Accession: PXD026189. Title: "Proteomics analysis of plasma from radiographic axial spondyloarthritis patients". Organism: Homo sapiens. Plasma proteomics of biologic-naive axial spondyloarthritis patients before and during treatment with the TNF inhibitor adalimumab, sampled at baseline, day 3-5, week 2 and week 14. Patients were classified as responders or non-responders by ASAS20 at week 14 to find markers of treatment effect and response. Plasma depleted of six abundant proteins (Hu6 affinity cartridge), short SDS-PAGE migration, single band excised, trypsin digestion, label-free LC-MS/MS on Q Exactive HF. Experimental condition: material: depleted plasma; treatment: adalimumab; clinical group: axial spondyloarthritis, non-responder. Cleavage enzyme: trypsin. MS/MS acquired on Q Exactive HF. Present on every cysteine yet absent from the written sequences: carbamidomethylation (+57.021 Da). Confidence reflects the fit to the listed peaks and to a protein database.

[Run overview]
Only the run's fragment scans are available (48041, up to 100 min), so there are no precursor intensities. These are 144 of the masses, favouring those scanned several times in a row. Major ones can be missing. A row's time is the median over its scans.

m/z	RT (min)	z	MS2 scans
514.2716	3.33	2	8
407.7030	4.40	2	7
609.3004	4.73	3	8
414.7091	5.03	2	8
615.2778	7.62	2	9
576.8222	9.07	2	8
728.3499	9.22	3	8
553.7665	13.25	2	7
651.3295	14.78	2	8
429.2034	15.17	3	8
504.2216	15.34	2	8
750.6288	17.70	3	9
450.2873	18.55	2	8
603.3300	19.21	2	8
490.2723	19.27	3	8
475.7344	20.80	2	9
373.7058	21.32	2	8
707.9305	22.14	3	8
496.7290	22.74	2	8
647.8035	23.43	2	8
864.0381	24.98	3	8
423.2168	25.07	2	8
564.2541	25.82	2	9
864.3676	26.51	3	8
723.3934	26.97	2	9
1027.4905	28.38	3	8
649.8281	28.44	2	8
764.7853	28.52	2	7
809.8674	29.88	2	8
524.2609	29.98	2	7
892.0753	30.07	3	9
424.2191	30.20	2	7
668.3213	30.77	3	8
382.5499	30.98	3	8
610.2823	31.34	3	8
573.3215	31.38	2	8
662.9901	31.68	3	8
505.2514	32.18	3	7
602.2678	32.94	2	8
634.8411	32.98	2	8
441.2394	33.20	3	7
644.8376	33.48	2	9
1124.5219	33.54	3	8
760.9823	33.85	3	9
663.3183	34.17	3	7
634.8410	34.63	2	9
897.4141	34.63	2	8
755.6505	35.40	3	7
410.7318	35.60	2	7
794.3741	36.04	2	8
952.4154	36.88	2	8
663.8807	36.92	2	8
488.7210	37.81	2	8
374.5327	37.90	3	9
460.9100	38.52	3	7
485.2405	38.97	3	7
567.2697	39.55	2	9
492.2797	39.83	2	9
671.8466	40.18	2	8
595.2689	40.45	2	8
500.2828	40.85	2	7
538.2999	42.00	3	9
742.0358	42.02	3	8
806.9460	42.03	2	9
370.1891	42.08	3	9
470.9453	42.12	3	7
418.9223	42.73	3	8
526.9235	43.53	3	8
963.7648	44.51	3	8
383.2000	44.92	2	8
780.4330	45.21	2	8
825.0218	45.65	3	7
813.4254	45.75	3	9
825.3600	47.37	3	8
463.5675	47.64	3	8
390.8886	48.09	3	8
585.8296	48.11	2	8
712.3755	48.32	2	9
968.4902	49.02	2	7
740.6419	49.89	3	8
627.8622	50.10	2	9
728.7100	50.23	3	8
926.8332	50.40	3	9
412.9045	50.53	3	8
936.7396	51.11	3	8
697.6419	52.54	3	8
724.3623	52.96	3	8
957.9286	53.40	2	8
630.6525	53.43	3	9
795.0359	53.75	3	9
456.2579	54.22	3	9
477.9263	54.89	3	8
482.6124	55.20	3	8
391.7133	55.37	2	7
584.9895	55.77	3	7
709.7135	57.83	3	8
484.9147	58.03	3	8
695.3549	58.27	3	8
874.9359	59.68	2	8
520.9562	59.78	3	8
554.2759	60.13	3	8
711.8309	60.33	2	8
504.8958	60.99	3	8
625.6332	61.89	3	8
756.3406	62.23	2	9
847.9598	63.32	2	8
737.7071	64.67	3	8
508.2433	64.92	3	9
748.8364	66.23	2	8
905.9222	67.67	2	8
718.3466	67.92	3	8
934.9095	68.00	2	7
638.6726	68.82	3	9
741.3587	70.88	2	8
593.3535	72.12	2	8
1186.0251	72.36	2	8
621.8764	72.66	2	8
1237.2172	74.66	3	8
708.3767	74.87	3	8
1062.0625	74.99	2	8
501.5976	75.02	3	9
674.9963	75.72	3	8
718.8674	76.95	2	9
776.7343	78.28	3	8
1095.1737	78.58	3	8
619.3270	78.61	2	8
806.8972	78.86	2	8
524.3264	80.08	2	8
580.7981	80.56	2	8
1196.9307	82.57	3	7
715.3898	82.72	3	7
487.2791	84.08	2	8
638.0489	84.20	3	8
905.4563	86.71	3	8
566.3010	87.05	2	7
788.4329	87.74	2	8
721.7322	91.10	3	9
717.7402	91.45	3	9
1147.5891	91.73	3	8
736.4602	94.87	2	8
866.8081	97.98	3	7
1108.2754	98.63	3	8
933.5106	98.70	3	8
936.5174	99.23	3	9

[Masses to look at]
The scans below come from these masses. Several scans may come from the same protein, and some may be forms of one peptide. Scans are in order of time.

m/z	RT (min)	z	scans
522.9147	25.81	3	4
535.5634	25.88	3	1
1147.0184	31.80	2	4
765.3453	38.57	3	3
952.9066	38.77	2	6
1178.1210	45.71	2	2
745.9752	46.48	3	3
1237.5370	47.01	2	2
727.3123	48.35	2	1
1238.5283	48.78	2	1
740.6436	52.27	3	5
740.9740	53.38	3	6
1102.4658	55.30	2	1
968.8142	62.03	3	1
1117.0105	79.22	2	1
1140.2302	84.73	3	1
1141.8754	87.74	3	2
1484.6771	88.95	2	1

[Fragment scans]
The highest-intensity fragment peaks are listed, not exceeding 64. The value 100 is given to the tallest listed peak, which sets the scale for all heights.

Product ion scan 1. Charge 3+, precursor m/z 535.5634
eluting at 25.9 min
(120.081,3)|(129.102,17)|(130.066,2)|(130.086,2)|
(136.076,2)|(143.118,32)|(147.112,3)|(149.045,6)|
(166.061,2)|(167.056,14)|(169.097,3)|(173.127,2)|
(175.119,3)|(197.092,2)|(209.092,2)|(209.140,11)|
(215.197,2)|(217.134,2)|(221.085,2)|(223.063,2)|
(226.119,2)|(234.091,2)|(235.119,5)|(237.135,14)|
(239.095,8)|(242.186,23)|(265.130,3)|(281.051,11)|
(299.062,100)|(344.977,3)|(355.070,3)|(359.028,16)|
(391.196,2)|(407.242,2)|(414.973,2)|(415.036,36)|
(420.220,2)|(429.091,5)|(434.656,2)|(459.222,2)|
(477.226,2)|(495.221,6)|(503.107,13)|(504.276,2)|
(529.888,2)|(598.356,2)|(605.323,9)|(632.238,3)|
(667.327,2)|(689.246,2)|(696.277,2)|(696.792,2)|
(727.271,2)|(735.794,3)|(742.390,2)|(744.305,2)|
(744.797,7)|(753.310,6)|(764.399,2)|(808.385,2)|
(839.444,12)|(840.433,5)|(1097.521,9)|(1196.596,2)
Match: VNKDDEEFIESNK with a calcium ion in place of two protons (+37.947 Da); the site is not settled
Match probability: 40%
Protein: Ceruloplasmin (CP, P00450), if the peptide is right
Explained peaks: 129.102 -> y1-H2O, 239.095 -> b4-H2O++, 744.797 -> y12-NH3++, 753.310 -> y12++, 120.081 -> immonium F, 147.112 -> y1, 632.238 -> y10++, 696.277 -> y11++, 477.226 -> y4, 130.086 -> y1-NH3, 197.092 -> b2-NH3, 529.888 -> prec-NH3+++, 744.305 -> y12-H2O++, 434.656 -> b7++, 459.222 -> y4-H2O

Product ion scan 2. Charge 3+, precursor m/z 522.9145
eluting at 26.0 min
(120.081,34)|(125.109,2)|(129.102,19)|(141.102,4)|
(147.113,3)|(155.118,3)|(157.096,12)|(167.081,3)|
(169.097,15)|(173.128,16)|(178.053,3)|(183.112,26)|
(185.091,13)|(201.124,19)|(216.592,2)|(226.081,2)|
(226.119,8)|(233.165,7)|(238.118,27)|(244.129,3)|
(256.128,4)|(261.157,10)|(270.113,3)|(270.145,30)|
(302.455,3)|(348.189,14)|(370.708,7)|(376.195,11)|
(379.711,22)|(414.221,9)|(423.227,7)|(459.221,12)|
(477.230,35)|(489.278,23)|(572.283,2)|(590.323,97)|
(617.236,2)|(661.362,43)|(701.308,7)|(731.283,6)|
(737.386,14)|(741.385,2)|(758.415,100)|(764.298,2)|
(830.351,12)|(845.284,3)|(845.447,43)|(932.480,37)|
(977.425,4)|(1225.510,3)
Match: VNKDDEEFIESNK
Match probability: 99%
Protein: Ceruloplasmin (CP, P00450)
Explained peaks: 590.323 -> y5, 477.230 -> y4, 120.081 -> immonium F, 129.102 -> y1-H2O, 737.386 -> y6, 348.189 -> y3, 830.351 -> b7, 459.221 -> y4-H2O, 261.157 -> y2, 701.308 -> b6, 977.425 -> b8, 147.113 -> y1, 1225.510 -> y10, 244.129 -> y2-NH3
Another precursor seems to contribute: LSSPATLNSR (2+), giving 201.124 -> b2, 376.195 -> y3, 489.278 -> y4, 661.362 -> y6, 758.415 -> y7, 845.447 -> y8, 932.480 -> y9

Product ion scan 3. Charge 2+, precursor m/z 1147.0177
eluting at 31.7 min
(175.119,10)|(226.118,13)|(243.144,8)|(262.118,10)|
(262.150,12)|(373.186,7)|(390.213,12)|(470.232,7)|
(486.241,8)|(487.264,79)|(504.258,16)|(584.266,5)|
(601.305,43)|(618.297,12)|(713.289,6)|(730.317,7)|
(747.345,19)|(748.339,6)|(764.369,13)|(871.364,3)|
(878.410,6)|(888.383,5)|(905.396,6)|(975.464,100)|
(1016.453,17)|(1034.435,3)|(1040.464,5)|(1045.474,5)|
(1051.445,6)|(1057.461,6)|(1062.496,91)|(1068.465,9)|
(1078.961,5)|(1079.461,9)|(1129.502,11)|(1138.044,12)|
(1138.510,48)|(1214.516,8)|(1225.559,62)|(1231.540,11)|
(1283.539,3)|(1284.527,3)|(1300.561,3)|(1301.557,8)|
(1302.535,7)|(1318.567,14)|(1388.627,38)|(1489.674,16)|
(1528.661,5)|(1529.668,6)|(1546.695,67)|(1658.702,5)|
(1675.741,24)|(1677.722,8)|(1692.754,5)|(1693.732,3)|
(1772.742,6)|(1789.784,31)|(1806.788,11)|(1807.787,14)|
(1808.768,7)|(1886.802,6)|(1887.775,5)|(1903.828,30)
Match: FNKNNEGTYYSPNYNPQSR
Match probability: 99%
Protein: Ceruloplasmin (CP, P00450)
Explained peaks: 975.464 -> y8, 1062.496 -> y9, 487.264 -> y4, 1546.695 -> y13, 1225.559 -> y10, 1138.510 -> prec-NH3++, 601.305 -> y5, 1388.627 -> y11, 1789.784 -> y15, 1903.828 -> b16, 1675.741 -> y14, 747.345 -> b6, 1016.453 -> b17++, 504.258 -> b4, 1489.674 -> y12, 1318.567 -> b11, 1807.787 -> b15 M+1, 764.369 -> y6, 226.118 -> internal-PQ, 618.297 -> b5, 390.213 -> b3, 262.150 -> y2, 1806.788 -> b15, 1231.540 -> b10, 175.119 -> y1, 262.118 -> b2, 1068.465 -> b9, 1214.516 -> b10-NH3, 1301.557 -> b11-NH3, 486.241 -> b4-H2O, 243.144 -> internal-NK, 730.317 -> b6-NH3, 470.232 -> y4-NH3, 373.186 -> b3-NH3, 1886.802 -> b16-NH3, 1051.445 -> b9-NH3, 878.410 -> y7, 1772.742 -> y15-NH3, 1529.668 -> b13, 1045.474 -> y9-NH3, 1658.702 -> y14-NH3, 888.383 -> b8-NH3, 1300.561 -> b11-H2O

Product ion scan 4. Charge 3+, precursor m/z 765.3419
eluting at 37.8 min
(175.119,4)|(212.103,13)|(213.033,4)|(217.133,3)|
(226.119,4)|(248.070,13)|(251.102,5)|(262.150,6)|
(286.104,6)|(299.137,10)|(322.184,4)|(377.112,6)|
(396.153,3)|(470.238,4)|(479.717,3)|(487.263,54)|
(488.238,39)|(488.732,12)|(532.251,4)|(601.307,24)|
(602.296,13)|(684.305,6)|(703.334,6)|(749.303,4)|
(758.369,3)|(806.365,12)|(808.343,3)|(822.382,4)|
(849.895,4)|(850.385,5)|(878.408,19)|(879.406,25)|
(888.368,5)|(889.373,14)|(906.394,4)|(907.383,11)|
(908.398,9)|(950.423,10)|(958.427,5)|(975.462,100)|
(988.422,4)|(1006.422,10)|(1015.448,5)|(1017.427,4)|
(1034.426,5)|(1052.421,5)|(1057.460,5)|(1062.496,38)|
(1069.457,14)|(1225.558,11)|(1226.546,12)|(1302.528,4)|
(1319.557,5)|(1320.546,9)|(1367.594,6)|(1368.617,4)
Match: FN(+0.98)KNNEGTYYSPNYNPQSR
Match probability: 40%
Runners-up: FNKNN(+0.98)EGTYYSPNYNPQSR (30%); FNKN(+0.98)NEGTYYSPNYNPQSR (25%)
Protein: Ceruloplasmin (CP, P00450)
Explained peaks (first sequence): 975.462 -> y8, 487.263 -> y4, 488.238 -> y8++, 1062.496 -> y9, 601.307 -> y5, 878.408 -> y7, 1069.457 -> b9, 889.373 -> b8-NH3, 212.103 -> internal-PN, 1225.558 -> y10, 299.137 -> internal-SPN, 262.150 -> y2, 251.102 -> internal-YS, 1052.421 -> b9-NH3, 958.427 -> y8-NH3, 1319.557 -> b11, 175.119 -> y1, 226.119 -> internal-PQ, 470.238 -> y4-NH3, 906.394 -> b8, 1302.528 -> b11-NH3, 479.717 -> y8-NH3++

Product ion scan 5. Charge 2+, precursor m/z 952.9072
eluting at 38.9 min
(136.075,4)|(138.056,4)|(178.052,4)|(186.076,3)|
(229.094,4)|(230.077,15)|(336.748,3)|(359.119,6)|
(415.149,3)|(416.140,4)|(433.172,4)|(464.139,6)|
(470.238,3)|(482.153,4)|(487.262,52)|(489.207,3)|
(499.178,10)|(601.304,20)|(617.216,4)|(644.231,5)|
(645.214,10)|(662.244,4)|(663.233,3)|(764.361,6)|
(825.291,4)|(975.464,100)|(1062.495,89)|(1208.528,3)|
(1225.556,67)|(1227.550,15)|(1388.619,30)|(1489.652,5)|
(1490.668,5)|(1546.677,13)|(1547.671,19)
Against scan 3, the neutral mass is about 388.22 Da lighter. The peaks in common include that scan's y4, y5, y6, y8, y9, y10, y11 and y13. Shifted by that mass: that scan's b5 to 230.077 (b2 here), b6 to 359.119 (b3 here).
Match: N(+0.98)NEGTYYSPNYNPQSR
Match probability: 55%
Runners-up: NN(+0.98)EGTYYSPNYNPQSR (40%)
Protein: Ceruloplasmin (CP, P00450)
Explained peaks (first sequence): 975.464 -> y8, 1062.495 -> y9, 1225.556 -> y10, 487.262 -> y4, 1388.619 -> y11, 601.304 -> y5, 1547.671 -> y13 M+1, 230.077 -> b2, 1546.677 -> y13, 499.178 -> b5-H2O, 764.361 -> y6, 359.119 -> b3, 662.244 -> b6-H2O, 136.075 -> immonium Y, 416.140 -> b4, 489.207 -> internal-PNYN, 1208.528 -> y10-NH3, 470.238 -> y4-NH3

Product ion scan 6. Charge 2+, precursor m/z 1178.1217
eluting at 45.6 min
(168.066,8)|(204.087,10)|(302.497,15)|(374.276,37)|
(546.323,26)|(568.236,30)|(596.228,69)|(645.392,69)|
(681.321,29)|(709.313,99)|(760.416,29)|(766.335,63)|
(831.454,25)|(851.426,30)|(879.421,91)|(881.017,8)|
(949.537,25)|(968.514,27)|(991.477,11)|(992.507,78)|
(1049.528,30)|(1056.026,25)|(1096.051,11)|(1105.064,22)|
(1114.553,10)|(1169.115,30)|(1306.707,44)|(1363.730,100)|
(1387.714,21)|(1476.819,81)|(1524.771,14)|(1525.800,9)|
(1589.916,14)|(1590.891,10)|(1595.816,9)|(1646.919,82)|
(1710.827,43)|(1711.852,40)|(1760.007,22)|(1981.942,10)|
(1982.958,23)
Match: AEEEHLGILGPQLHADVGDKVK
Match probability: 99%
Protein: Ceruloplasmin (CP, P00450)
Explained peaks: 1363.730 -> y13, 709.313 -> b6, 879.421 -> b8, 1646.919 -> y16, 1476.819 -> y14, 992.507 -> b9, 645.392 -> y6, 596.228 -> b5, 766.335 -> b7, 1306.707 -> y12, 1710.827 -> b16, 374.276 -> y3, 851.426 -> a8, 1169.115 -> prec-H2O++, 1049.528 -> b10, 568.236 -> a5, 760.416 -> y7, 681.321 -> a6, 968.514 -> y9, 546.323 -> y5, 831.454 -> y8, 1982.958 -> b19 M+1, 1105.064 -> b21++, 1760.007 -> y17, 1387.714 -> b13, 1589.916 -> y15, 1524.771 -> b14, 1096.051 -> b21-H2O++, 991.477 -> b19++, 1981.942 -> b19, 1595.816 -> b15

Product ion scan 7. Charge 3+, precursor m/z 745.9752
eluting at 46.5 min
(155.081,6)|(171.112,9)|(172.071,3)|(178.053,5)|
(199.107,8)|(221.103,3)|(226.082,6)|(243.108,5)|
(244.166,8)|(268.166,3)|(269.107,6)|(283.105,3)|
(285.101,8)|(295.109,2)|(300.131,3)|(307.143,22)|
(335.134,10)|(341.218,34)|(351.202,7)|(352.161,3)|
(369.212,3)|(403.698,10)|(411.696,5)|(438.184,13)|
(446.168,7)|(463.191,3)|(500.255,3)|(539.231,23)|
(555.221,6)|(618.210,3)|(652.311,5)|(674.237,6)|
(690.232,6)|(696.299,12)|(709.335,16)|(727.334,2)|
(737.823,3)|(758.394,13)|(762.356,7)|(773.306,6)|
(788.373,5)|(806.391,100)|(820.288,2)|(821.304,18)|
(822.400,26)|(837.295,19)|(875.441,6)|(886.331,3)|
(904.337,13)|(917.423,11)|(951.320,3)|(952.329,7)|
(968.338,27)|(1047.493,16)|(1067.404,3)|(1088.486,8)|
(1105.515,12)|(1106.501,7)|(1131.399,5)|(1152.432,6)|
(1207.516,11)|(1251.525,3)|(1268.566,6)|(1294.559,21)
Match: M(+15.99)HSM(+15.99)NGFMYGNQPGLTMCK
Match probability: 55%
Runners-up: MHSM(+15.99)NGFM(+15.99)YGNQPGLTMCK (30%); M(+15.99)HSMNGFM(+15.99)YGNQPGLTMCK (10%)
Protein: Ceruloplasmin (CP, P00450)
Explained peaks (first sequence): 806.391 -> y7, 968.338 -> b8, 539.231 -> y4, 307.143 -> y2, 837.295 -> b7, 709.335 -> y6, 438.184 -> y3, 904.337 -> b8-CH4SO, 1105.515 -> y10, 917.423 -> y8-NH3, 335.134 -> internal-YGN, 403.698 -> y7++, 171.112 -> internal-GL, 285.101 -> b2, 1088.486 -> y10-NH3, 690.232 -> b6, 155.081 -> internal-PG, 1268.566 -> y11, 773.306 -> b7-CH4SO, 652.311 -> y5, 243.108 -> internal-NQ, 1131.399 -> b9, 788.373 -> y7-H2O, 463.191 -> internal-YGNQ, 500.255 -> internal-PGLTM, 268.166 -> internal-PGL, 221.103 -> b2-CH4SO, 1067.404 -> b9-CH4SO, 172.071 -> internal-NG, 951.320 -> b8-NH3, 369.212 -> internal-PGLT, 300.131 -> internal-GNQ, 820.288 -> b7-NH3, 295.109 -> internal-MY

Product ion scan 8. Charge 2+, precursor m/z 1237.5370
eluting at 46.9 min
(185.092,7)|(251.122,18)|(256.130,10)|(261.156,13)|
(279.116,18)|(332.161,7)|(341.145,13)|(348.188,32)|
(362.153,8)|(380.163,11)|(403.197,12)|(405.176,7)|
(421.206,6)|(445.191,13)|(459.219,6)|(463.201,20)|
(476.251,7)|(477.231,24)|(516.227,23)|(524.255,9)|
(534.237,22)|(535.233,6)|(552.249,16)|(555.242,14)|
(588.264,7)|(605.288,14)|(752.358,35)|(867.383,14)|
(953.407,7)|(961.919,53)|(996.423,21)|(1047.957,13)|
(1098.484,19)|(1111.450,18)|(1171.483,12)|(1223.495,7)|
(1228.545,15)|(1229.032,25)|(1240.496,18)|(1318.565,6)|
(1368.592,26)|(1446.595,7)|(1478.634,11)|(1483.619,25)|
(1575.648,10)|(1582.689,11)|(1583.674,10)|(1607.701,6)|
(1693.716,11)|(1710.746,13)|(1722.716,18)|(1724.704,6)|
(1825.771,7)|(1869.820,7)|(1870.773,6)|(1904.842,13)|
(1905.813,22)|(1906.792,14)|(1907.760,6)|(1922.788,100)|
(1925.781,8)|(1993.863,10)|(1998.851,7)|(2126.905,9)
Match: MFTTAPDQVDKEDEDFQESNK
Match probability: 99%
Protein: Ceruloplasmin (CP, P00450)
Explained peaks: 961.919 -> y16++, 752.358 -> y6, 348.188 -> y3, 1368.592 -> y11, 1229.032 -> prec-NH3++, 1483.619 -> y12, 477.231 -> y4, 534.237 -> b5-H2O, 1905.813 -> y16-NH3, 996.423 -> y8, 463.201 -> b4-H2O, 1098.484 -> y19++, 1722.716 -> b15, 1240.496 -> y10, 279.116 -> b2, 1111.450 -> y9, 251.122 -> a2, 552.249 -> b5, 605.288 -> y5, 555.242 -> internal-PDQVD, 867.383 -> y7, 1047.957 -> y18++, 1710.746 -> y14, 261.156 -> y2, 341.145 -> internal-PDQ, 1478.634 -> b13, 1582.689 -> y13, 380.163 -> b3, 1693.716 -> y14-NH3, 1993.863 -> y17, 2126.905 -> b18, 524.255 -> a5, 362.153 -> b3-H2O, 953.407 -> y16-NH3++, 588.264 -> y5-NH3, 405.176 -> internal-FQE, 1825.771 -> y15, 421.206 -> internal-FTTA, 1607.701 -> b14, 459.219 -> y4-H2O

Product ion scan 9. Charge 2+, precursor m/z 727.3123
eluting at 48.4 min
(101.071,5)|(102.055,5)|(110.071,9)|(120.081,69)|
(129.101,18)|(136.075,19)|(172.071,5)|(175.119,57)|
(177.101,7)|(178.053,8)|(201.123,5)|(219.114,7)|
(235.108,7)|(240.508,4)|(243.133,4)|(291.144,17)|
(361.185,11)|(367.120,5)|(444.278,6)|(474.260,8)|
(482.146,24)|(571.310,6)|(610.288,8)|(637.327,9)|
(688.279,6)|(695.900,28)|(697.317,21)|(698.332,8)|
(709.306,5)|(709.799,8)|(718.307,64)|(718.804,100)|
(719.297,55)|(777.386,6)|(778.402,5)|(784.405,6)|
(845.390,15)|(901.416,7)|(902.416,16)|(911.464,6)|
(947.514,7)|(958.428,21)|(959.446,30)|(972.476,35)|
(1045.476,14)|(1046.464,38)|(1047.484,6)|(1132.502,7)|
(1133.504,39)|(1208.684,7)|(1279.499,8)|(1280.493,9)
Match: QSEDSTFYLGER + a sodium ion in place of a proton (+21.982 Da) (site open)
Match probability: 90%
Protein: Ceruloplasmin (CP, P00450)
Explained peaks: 718.804 -> prec-NH3++, 120.081 -> immonium F, 718.307 -> prec-H2O++, 175.119 -> y1, 972.476 -> y8, 482.146 -> b4, 136.075 -> immonium Y, 361.185 -> y3, 637.327 -> y5, 1280.493 -> b11 M+1, 474.260 -> y4, 1279.499 -> b11, 784.405 -> y6, 101.071 -> a1, 102.055 -> immonium E, 367.120 -> b3

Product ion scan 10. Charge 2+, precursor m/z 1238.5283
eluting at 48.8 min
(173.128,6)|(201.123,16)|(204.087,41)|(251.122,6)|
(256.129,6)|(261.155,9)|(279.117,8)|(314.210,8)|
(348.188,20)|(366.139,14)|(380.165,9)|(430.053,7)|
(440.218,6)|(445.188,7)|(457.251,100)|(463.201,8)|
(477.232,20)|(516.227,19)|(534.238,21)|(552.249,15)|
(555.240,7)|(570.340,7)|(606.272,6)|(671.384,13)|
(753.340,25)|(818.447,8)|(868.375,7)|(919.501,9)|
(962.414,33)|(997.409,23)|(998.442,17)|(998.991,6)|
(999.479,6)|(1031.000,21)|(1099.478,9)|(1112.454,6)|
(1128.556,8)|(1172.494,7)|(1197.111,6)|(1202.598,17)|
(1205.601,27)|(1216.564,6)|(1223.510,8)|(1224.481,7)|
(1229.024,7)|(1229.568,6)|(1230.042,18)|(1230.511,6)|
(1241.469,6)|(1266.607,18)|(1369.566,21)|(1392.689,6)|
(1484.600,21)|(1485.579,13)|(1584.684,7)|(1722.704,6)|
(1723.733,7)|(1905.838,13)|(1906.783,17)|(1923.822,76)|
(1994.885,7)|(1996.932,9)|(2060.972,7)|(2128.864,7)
Match: MFTTAPDQVDKEDEDFQ(+0.98)ESNK picked at isotope +1
Match probability: 90%
Protein: Ceruloplasmin (CP, P00450)
Explained peaks: 1923.822 -> y16, 962.414 -> y16++, 753.340 -> y6, 997.409 -> y8, 534.238 -> b5-H2O, 1484.600 -> y12, 1369.566 -> y11, 477.232 -> y4, 348.188 -> y3, 1906.783 -> y16-NH3, 552.249 -> b5, 261.155 -> y2, 380.165 -> b3, 279.117 -> b2, 463.201 -> b4-H2O, 868.375 -> y7, 1229.024 -> prec-H2O++, 555.240 -> internal-PDQVD, 1172.494 -> y20++, 1112.454 -> y9, 1216.564 -> b11-H2O, 251.122 -> a2, 1241.469 -> y10, 606.272 -> y5, 1722.704 -> b15

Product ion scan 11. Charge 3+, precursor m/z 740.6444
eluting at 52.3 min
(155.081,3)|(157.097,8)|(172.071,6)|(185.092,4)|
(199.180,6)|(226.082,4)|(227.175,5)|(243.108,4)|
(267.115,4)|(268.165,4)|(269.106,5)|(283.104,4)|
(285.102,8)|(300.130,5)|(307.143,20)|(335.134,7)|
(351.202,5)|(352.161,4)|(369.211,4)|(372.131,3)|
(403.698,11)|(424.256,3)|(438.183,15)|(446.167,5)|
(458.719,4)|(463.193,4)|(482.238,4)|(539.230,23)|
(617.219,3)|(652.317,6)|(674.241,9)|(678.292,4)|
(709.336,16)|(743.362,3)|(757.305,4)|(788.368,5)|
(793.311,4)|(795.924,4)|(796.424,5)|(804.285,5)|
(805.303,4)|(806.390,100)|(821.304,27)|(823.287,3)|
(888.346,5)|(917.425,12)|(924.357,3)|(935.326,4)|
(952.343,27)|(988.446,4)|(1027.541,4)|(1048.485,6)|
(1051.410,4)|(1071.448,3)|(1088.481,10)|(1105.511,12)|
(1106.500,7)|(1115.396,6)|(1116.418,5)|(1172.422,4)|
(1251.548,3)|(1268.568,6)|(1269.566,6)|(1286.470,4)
Match: M(+15.99)HSMNGFMYGNQPGLTMCK
Match probability: 75%
Runners-up: MHSM(+15.99)NGFMYGNQPGLTMCK (25%)
Protein: Ceruloplasmin (CP, P00450)
Explained peaks (first sequence): 806.390 -> y7, 821.304 -> b7, 952.343 -> b8, 539.230 -> y4, 307.143 -> y2, 709.336 -> y6, 438.183 -> y3, 1105.511 -> y10, 917.425 -> y8-NH3, 403.698 -> y7++, 1088.481 -> y10-NH3, 674.241 -> b6, 285.102 -> b2, 335.134 -> internal-YGN, 172.071 -> internal-NG, 1115.396 -> b9, 1048.485 -> y9, 1269.566 -> y11 M+1, 652.317 -> y5, 1268.568 -> y11, 300.130 -> internal-GNQ, 804.285 -> b7-NH3, 888.346 -> b8-CH4SO, 788.368 -> y7-H2O, 935.326 -> b8-NH3, 463.193 -> internal-YGNQ, 757.305 -> b7-CH4SO, 1286.470 -> b11, 243.108 -> internal-NQ, 268.165 -> internal-PGL, 458.719 -> y8-H2O++, 793.311 -> a7, 1051.410 -> b9-CH4SO, 369.211 -> internal-PGLT, 1172.422 -> b10, 155.081 -> internal-PG, 617.219 -> b5, 1251.548 -> y11-NH3, 372.131 -> b3

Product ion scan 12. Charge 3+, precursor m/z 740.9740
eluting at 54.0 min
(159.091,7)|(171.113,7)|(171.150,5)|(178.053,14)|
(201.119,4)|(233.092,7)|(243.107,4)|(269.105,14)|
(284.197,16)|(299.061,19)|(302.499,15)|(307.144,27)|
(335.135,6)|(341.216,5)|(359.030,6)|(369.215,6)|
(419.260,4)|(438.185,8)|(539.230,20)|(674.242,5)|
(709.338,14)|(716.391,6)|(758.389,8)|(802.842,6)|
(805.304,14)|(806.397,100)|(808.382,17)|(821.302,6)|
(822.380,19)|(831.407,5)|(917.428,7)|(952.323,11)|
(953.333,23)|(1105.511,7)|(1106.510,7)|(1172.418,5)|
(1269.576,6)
Match: MHSM(+15.99)N(+0.98)GFMYGNQPGLTMCK
Match probability: 35%
Runners-up: MHSM(+15.99)NGFMYGN(+0.98)QPGLTMCK (20%); MHSM(+15.99)NGFMYGNQPGLTMCK picked at isotope +1 (15%); MHSM(+15.99)NGFMYGNQ(+0.98)PGLTMCK (10%)
Protein: Ceruloplasmin (CP, P00450), if the peptide is right
Explained peaks (first sequence): 806.397 -> y7, 307.144 -> y2, 953.333 -> b8, 539.230 -> y4, 709.338 -> y6, 269.105 -> b2, 438.185 -> y3, 1106.510 -> y10 M+1, 917.428 -> y8-NH3, 171.113 -> internal-GL, 1105.511 -> y10, 369.215 -> internal-PGLT, 335.135 -> internal-YGN, 243.107 -> internal-NQ

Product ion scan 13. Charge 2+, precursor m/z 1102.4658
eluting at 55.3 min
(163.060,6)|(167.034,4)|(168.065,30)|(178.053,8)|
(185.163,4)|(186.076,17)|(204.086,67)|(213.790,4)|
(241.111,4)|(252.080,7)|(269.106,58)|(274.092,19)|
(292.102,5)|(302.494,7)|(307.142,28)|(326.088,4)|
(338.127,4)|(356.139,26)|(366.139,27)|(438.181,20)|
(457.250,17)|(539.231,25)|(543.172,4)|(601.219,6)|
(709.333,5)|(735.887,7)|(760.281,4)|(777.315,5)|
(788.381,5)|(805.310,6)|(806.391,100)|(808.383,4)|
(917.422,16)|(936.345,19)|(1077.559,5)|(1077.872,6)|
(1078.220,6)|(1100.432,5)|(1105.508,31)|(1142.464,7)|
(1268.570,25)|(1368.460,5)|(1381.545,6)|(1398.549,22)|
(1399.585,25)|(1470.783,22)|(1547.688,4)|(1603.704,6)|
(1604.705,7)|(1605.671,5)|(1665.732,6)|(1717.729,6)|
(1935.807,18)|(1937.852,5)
Match: MHSMNGFMYGNQPGLTMCK
Match probability: 99%
Protein: Ceruloplasmin (CP, P00450)
Explained peaks: 806.391 -> y7, 269.106 -> b2, 1105.508 -> y10, 307.142 -> y2, 356.139 -> b3, 1268.570 -> y11, 539.231 -> y4, 1398.549 -> b12, 438.181 -> y3, 936.345 -> b8, 1935.807 -> y17, 917.422 -> y8-NH3, 1604.705 -> y14 M+1, 1717.729 -> y15, 805.310 -> b7, 601.219 -> b5, 1603.704 -> y14, 709.333 -> y6, 777.315 -> a7, 788.381 -> y7-H2O, 241.111 -> a2, 338.127 -> b3-H2O

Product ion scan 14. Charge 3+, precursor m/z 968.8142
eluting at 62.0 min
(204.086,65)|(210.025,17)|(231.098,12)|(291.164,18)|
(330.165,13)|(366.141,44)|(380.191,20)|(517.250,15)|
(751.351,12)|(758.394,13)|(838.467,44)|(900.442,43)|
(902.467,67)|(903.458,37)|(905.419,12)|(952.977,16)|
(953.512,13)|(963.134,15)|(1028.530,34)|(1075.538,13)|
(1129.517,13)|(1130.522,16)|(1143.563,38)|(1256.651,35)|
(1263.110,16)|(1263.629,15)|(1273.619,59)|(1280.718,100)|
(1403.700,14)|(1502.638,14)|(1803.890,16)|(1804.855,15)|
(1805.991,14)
Match: ELHHLQEQN(+0.98)VSNAFLDKGEFYIGSK
Match probability: 50%
Runners-up: ELHHLQEQ(+0.98)NVSNAFLDKGEFYIGSK (25%); ELHHLQEQNVSN(+0.98)AFLDKGEFYIGSK (5%)
Protein: Ceruloplasmin (CP, P00450), if the peptide is right
Explained peaks (first sequence): 900.442 -> y8, 1143.563 -> y10, 1256.651 -> y11, 1028.530 -> y9, 380.191 -> b3, 291.164 -> y3, 1263.110 -> y22++, 1130.522 -> b9, 517.250 -> b4, 963.134 -> prec-NH3+++, 1403.700 -> y12, 1129.517 -> y20-NH3++, 758.394 -> b6, 751.351 -> b13++

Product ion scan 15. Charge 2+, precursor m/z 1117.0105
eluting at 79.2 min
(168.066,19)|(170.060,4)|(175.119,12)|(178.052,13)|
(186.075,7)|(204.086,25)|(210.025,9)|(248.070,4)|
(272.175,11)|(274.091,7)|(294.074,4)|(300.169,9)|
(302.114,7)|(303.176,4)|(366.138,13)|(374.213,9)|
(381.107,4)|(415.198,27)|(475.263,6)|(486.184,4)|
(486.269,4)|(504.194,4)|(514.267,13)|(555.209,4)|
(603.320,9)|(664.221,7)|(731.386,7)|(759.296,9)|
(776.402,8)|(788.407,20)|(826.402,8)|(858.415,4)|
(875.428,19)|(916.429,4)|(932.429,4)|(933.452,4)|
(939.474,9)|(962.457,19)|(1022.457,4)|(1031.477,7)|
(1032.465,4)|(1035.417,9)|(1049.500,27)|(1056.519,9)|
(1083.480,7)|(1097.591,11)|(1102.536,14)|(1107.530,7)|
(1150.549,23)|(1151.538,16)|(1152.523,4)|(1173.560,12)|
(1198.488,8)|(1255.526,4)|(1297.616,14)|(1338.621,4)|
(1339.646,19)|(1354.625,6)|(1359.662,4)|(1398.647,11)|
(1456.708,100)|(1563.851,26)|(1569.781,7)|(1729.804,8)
Match: TEDSACIPWAYYSTVDQVK
Match probability: 90%
Protein: Ceruloplasmin (CP, P00450)
Explained peaks: 1456.708 -> y12, 1102.536 -> y9, 1173.560 -> y10, 939.474 -> y8, 759.296 -> b7-H2O, 776.402 -> y7, 1729.804 -> y14, 664.221 -> b6, 1569.781 -> y13, 1359.662 -> y11, 504.194 -> b5, 486.184 -> b5-H2O

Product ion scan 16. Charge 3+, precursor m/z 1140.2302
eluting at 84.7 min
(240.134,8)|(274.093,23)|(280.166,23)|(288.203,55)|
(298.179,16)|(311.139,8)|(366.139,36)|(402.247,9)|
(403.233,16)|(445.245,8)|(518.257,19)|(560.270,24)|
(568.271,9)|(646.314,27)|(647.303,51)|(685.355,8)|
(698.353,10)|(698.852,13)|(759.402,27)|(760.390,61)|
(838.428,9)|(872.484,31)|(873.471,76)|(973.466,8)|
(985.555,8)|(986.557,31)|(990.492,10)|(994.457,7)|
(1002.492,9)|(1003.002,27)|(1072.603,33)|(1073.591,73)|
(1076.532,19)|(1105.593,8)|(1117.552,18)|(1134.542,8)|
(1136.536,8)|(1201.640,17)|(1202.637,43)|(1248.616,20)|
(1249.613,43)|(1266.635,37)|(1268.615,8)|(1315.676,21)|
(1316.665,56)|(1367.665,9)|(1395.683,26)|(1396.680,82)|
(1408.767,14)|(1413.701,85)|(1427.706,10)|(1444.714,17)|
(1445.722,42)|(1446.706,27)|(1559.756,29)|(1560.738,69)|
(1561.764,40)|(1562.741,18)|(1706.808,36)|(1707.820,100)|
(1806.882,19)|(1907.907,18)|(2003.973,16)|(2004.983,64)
Match: QKDVDKEFYLFPTVFDENESLLLEDN(+0.98)IR picked at isotope +1
Match probability: 90%
Protein: Ceruloplasmin (CP, P00450)
Explained peaks: 1707.820 -> y14, 1413.701 -> b11, 1396.680 -> b11-NH3, 873.471 -> y7, 1073.591 -> y9, 1560.738 -> y13, 2004.983 -> y17, 760.390 -> y6, 1316.665 -> y11, 288.203 -> y2, 647.303 -> y5, 1249.613 -> b10-NH3, 1202.637 -> y10, 1445.722 -> y12, 1266.635 -> b10, 986.557 -> y8, 1003.002 -> y17++, 1395.683 -> b11-H2O, 560.270 -> internal-PTVFD, 280.166 -> internal-PTV-H2O, 1248.616 -> b10-H2O, 1806.882 -> y15, 1076.532 -> y18++, 518.257 -> y4, 1907.907 -> y16, 298.179 -> internal-PTV, 403.233 -> y3, 698.852 -> b11-NH3++, 1427.706 -> y12-H2O, 698.353 -> b11-H2O++, 990.492 -> b8, 568.271 -> b5-H2O, 240.134 -> b2-NH3, 311.139 -> internal-FY, 1136.536 -> b9-NH3, 973.466 -> b8-NH3, 445.245 -> internal-FPTV

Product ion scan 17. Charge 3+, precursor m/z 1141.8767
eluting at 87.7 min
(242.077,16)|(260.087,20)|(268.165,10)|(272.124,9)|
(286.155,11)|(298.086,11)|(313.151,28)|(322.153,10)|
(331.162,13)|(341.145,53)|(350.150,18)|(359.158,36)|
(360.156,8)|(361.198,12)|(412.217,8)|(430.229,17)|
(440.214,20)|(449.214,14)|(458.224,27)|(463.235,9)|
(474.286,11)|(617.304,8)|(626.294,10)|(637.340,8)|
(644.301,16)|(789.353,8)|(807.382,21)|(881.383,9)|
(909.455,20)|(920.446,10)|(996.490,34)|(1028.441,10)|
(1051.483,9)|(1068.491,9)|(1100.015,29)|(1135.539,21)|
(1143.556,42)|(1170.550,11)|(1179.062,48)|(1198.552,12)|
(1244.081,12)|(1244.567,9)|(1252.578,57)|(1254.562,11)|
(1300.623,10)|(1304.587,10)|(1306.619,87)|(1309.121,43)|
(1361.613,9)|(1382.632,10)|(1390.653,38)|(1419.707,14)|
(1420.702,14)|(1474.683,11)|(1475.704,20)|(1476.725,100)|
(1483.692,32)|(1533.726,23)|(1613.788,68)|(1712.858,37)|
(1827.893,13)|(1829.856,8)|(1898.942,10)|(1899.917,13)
Match: GDSVVWYLFSAGNEADVHGIYFSGNTYLWR
Match probability: 99%
Protein: Ceruloplasmin (CP, P00450)
Explained peaks: 1476.725 -> y12, 1306.619 -> y10, 1613.788 -> y13, 1252.578 -> y22++, 341.145 -> b4-H2O, 1179.062 -> y21++, 1309.121 -> y23++, 1143.556 -> y9, 1390.653 -> y24++, 1712.858 -> y14, 359.158 -> b4, 996.490 -> y8, 1483.692 -> y25++, 1100.015 -> y19++, 458.224 -> b5, 807.382 -> b7, 1135.539 -> y20++, 440.214 -> b5-H2O, 909.455 -> y7, 260.087 -> b3, 350.150 -> internal-WY, 430.229 -> a5, 644.301 -> b6, 242.077 -> b3-H2O, 449.214 -> internal-VWY, 1420.702 -> y11 M+1, 1419.707 -> y11, 331.162 -> a4, 1827.893 -> y15, 361.198 -> y2, 1244.081 -> y22-NH3++, 286.155 -> internal-VW, 1474.683 -> y25-H2O++, 474.286 -> y3, 1170.550 -> y21-NH3++, 626.294 -> b6-H2O, 1898.942 -> y16, 322.153 -> internal-WY-CO, 920.446 -> b8, 1300.623 -> y23-NH3++, 463.235 -> internal-WYL, 637.340 -> y4, 789.353 -> b7-H2O

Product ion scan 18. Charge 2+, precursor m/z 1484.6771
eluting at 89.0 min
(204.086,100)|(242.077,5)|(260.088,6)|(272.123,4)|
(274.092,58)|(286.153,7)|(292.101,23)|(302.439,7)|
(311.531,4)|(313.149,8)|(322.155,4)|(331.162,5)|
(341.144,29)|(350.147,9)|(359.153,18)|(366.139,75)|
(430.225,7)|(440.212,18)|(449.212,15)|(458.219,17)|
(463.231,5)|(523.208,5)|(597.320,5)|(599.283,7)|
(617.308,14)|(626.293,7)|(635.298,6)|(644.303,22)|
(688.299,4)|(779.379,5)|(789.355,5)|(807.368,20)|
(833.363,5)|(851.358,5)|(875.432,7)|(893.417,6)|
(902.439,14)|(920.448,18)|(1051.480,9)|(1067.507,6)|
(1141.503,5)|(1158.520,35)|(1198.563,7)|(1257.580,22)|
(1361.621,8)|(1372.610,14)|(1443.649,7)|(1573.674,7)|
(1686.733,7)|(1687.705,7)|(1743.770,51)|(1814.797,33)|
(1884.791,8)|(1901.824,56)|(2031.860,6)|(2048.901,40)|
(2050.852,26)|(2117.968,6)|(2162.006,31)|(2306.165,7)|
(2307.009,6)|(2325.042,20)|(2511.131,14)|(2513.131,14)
Relative to scan 17, the neutral mass is about 455.27 Da lighter. Recurring here: scan 17's b3, b4, b5, b6, b7 and b8. Moved by the same mass: scan 17's y9 to 688.299 (y6 here), y10 to 851.358 (y7 here), y13 to 1158.520 (y10 here), y14 to 1257.580 (y11 here), y15 to 1372.610 (y12 here).
Match: GDSVVWYLFSAGNEADVHGIYFSGNTY
Match probability: 99%
Protein: Ceruloplasmin (CP, P00450)
Explained peaks: 1901.824 -> y18, 1743.770 -> y16, 2048.901 -> y19, 1158.520 -> y10, 1814.797 -> y17, 2162.006 -> y20, 341.144 -> b4-H2O, 1257.580 -> y11, 644.303 -> b6, 807.368 -> b7, 2325.042 -> y21, 359.153 -> b4, 920.448 -> b8, 440.212 -> b5-H2O, 458.219 -> b5, 902.439 -> b8-H2O, 2511.131 -> y22, 1372.610 -> y12, 350.147 -> internal-WY, 1884.791 -> y18-NH3, 1443.649 -> y13, 626.293 -> b6-H2O, 286.153 -> internal-VW, 1686.733 -> y15, 1067.507 -> b9, 260.088 -> b3, 2031.860 -> y19-NH3, 2117.968 -> b20, 2307.009 -> y21-H2O, 523.208 -> y5-H2O, 1141.503 -> y10-NH3, 851.358 -> y7, 789.355 -> b7-H2O, 242.077 -> b3-H2O, 463.231 -> internal-WYL, 331.162 -> a4, 688.299 -> y6, 322.155 -> internal-WY-CO

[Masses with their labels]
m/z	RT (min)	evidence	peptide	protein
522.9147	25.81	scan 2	VNKDDEEFIESNK	CP
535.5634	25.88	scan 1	VNKDDEEFIESNK and a calcium ion in place of two protons (+37.947 Da), position not fixed by the fragments (only a guess)	CP, if the peptide is right
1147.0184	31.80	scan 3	FNKNNEGTYYSPNYNPQSR	CP
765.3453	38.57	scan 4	FN(+0.98)KNNEGTYYSPNYNPQSR (site uncertain)	CP
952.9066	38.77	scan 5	N(+0.98)NEGTYYSPNYNPQSR (site uncertain)	CP
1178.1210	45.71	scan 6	AEEEHLGILGPQLHADVGDKVK	CP
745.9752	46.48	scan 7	M(+15.99)HSM(+15.99)NGFMYGNQPGLTMCK (site uncertain)	CP
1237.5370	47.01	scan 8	MFTTAPDQVDKEDEDFQESNK	CP
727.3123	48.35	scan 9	QSEDSTFYLGER with a sodium ion in place of a proton (+21.982 Da) (unlocalised)	CP
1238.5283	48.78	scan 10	MFTTAPDQVDKEDEDFQ(+0.98)ESNK picked at isotope +1	CP
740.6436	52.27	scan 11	M(+15.99)HSMNGFMYGNQPGLTMCK (site uncertain)	CP
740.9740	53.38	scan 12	MHSM(+15.99)N(+0.98)GFMYGNQPGLTMCK (only a guess)	CP, if the peptide is right
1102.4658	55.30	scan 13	MHSMNGFMYGNQPGLTMCK	CP
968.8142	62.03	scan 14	ELHHLQEQN(+0.98)VSNAFLDKGEFYIGSK (only a guess)	CP, if the peptide is right
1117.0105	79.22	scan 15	TEDSACIPWAYYSTVDQVK	CP
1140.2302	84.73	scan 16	QKDVDKEFYLFPTVFDENESLLLEDN(+0.98)IR picked at isotope +1	CP
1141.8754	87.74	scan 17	GDSVVWYLFSAGNEADVHGIYFSGNTYLWR	CP
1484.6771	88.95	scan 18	GDSVVWYLFSAGNEADVHGIYFSGNTY	CP

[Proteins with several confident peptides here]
- Scans 2, 3, 4, 5, 6, 7, 8, 9, 10, 11, 13, 15, 16, 17 and 18: 11 peptides of Ceruloplasmin (CP, P00450). These scans cover residues 482-500, 571-668, 721-732, 800-821, 869-887 and 945-957 of its 1065 residues. Scans 1, 12 and 14 may belong here too.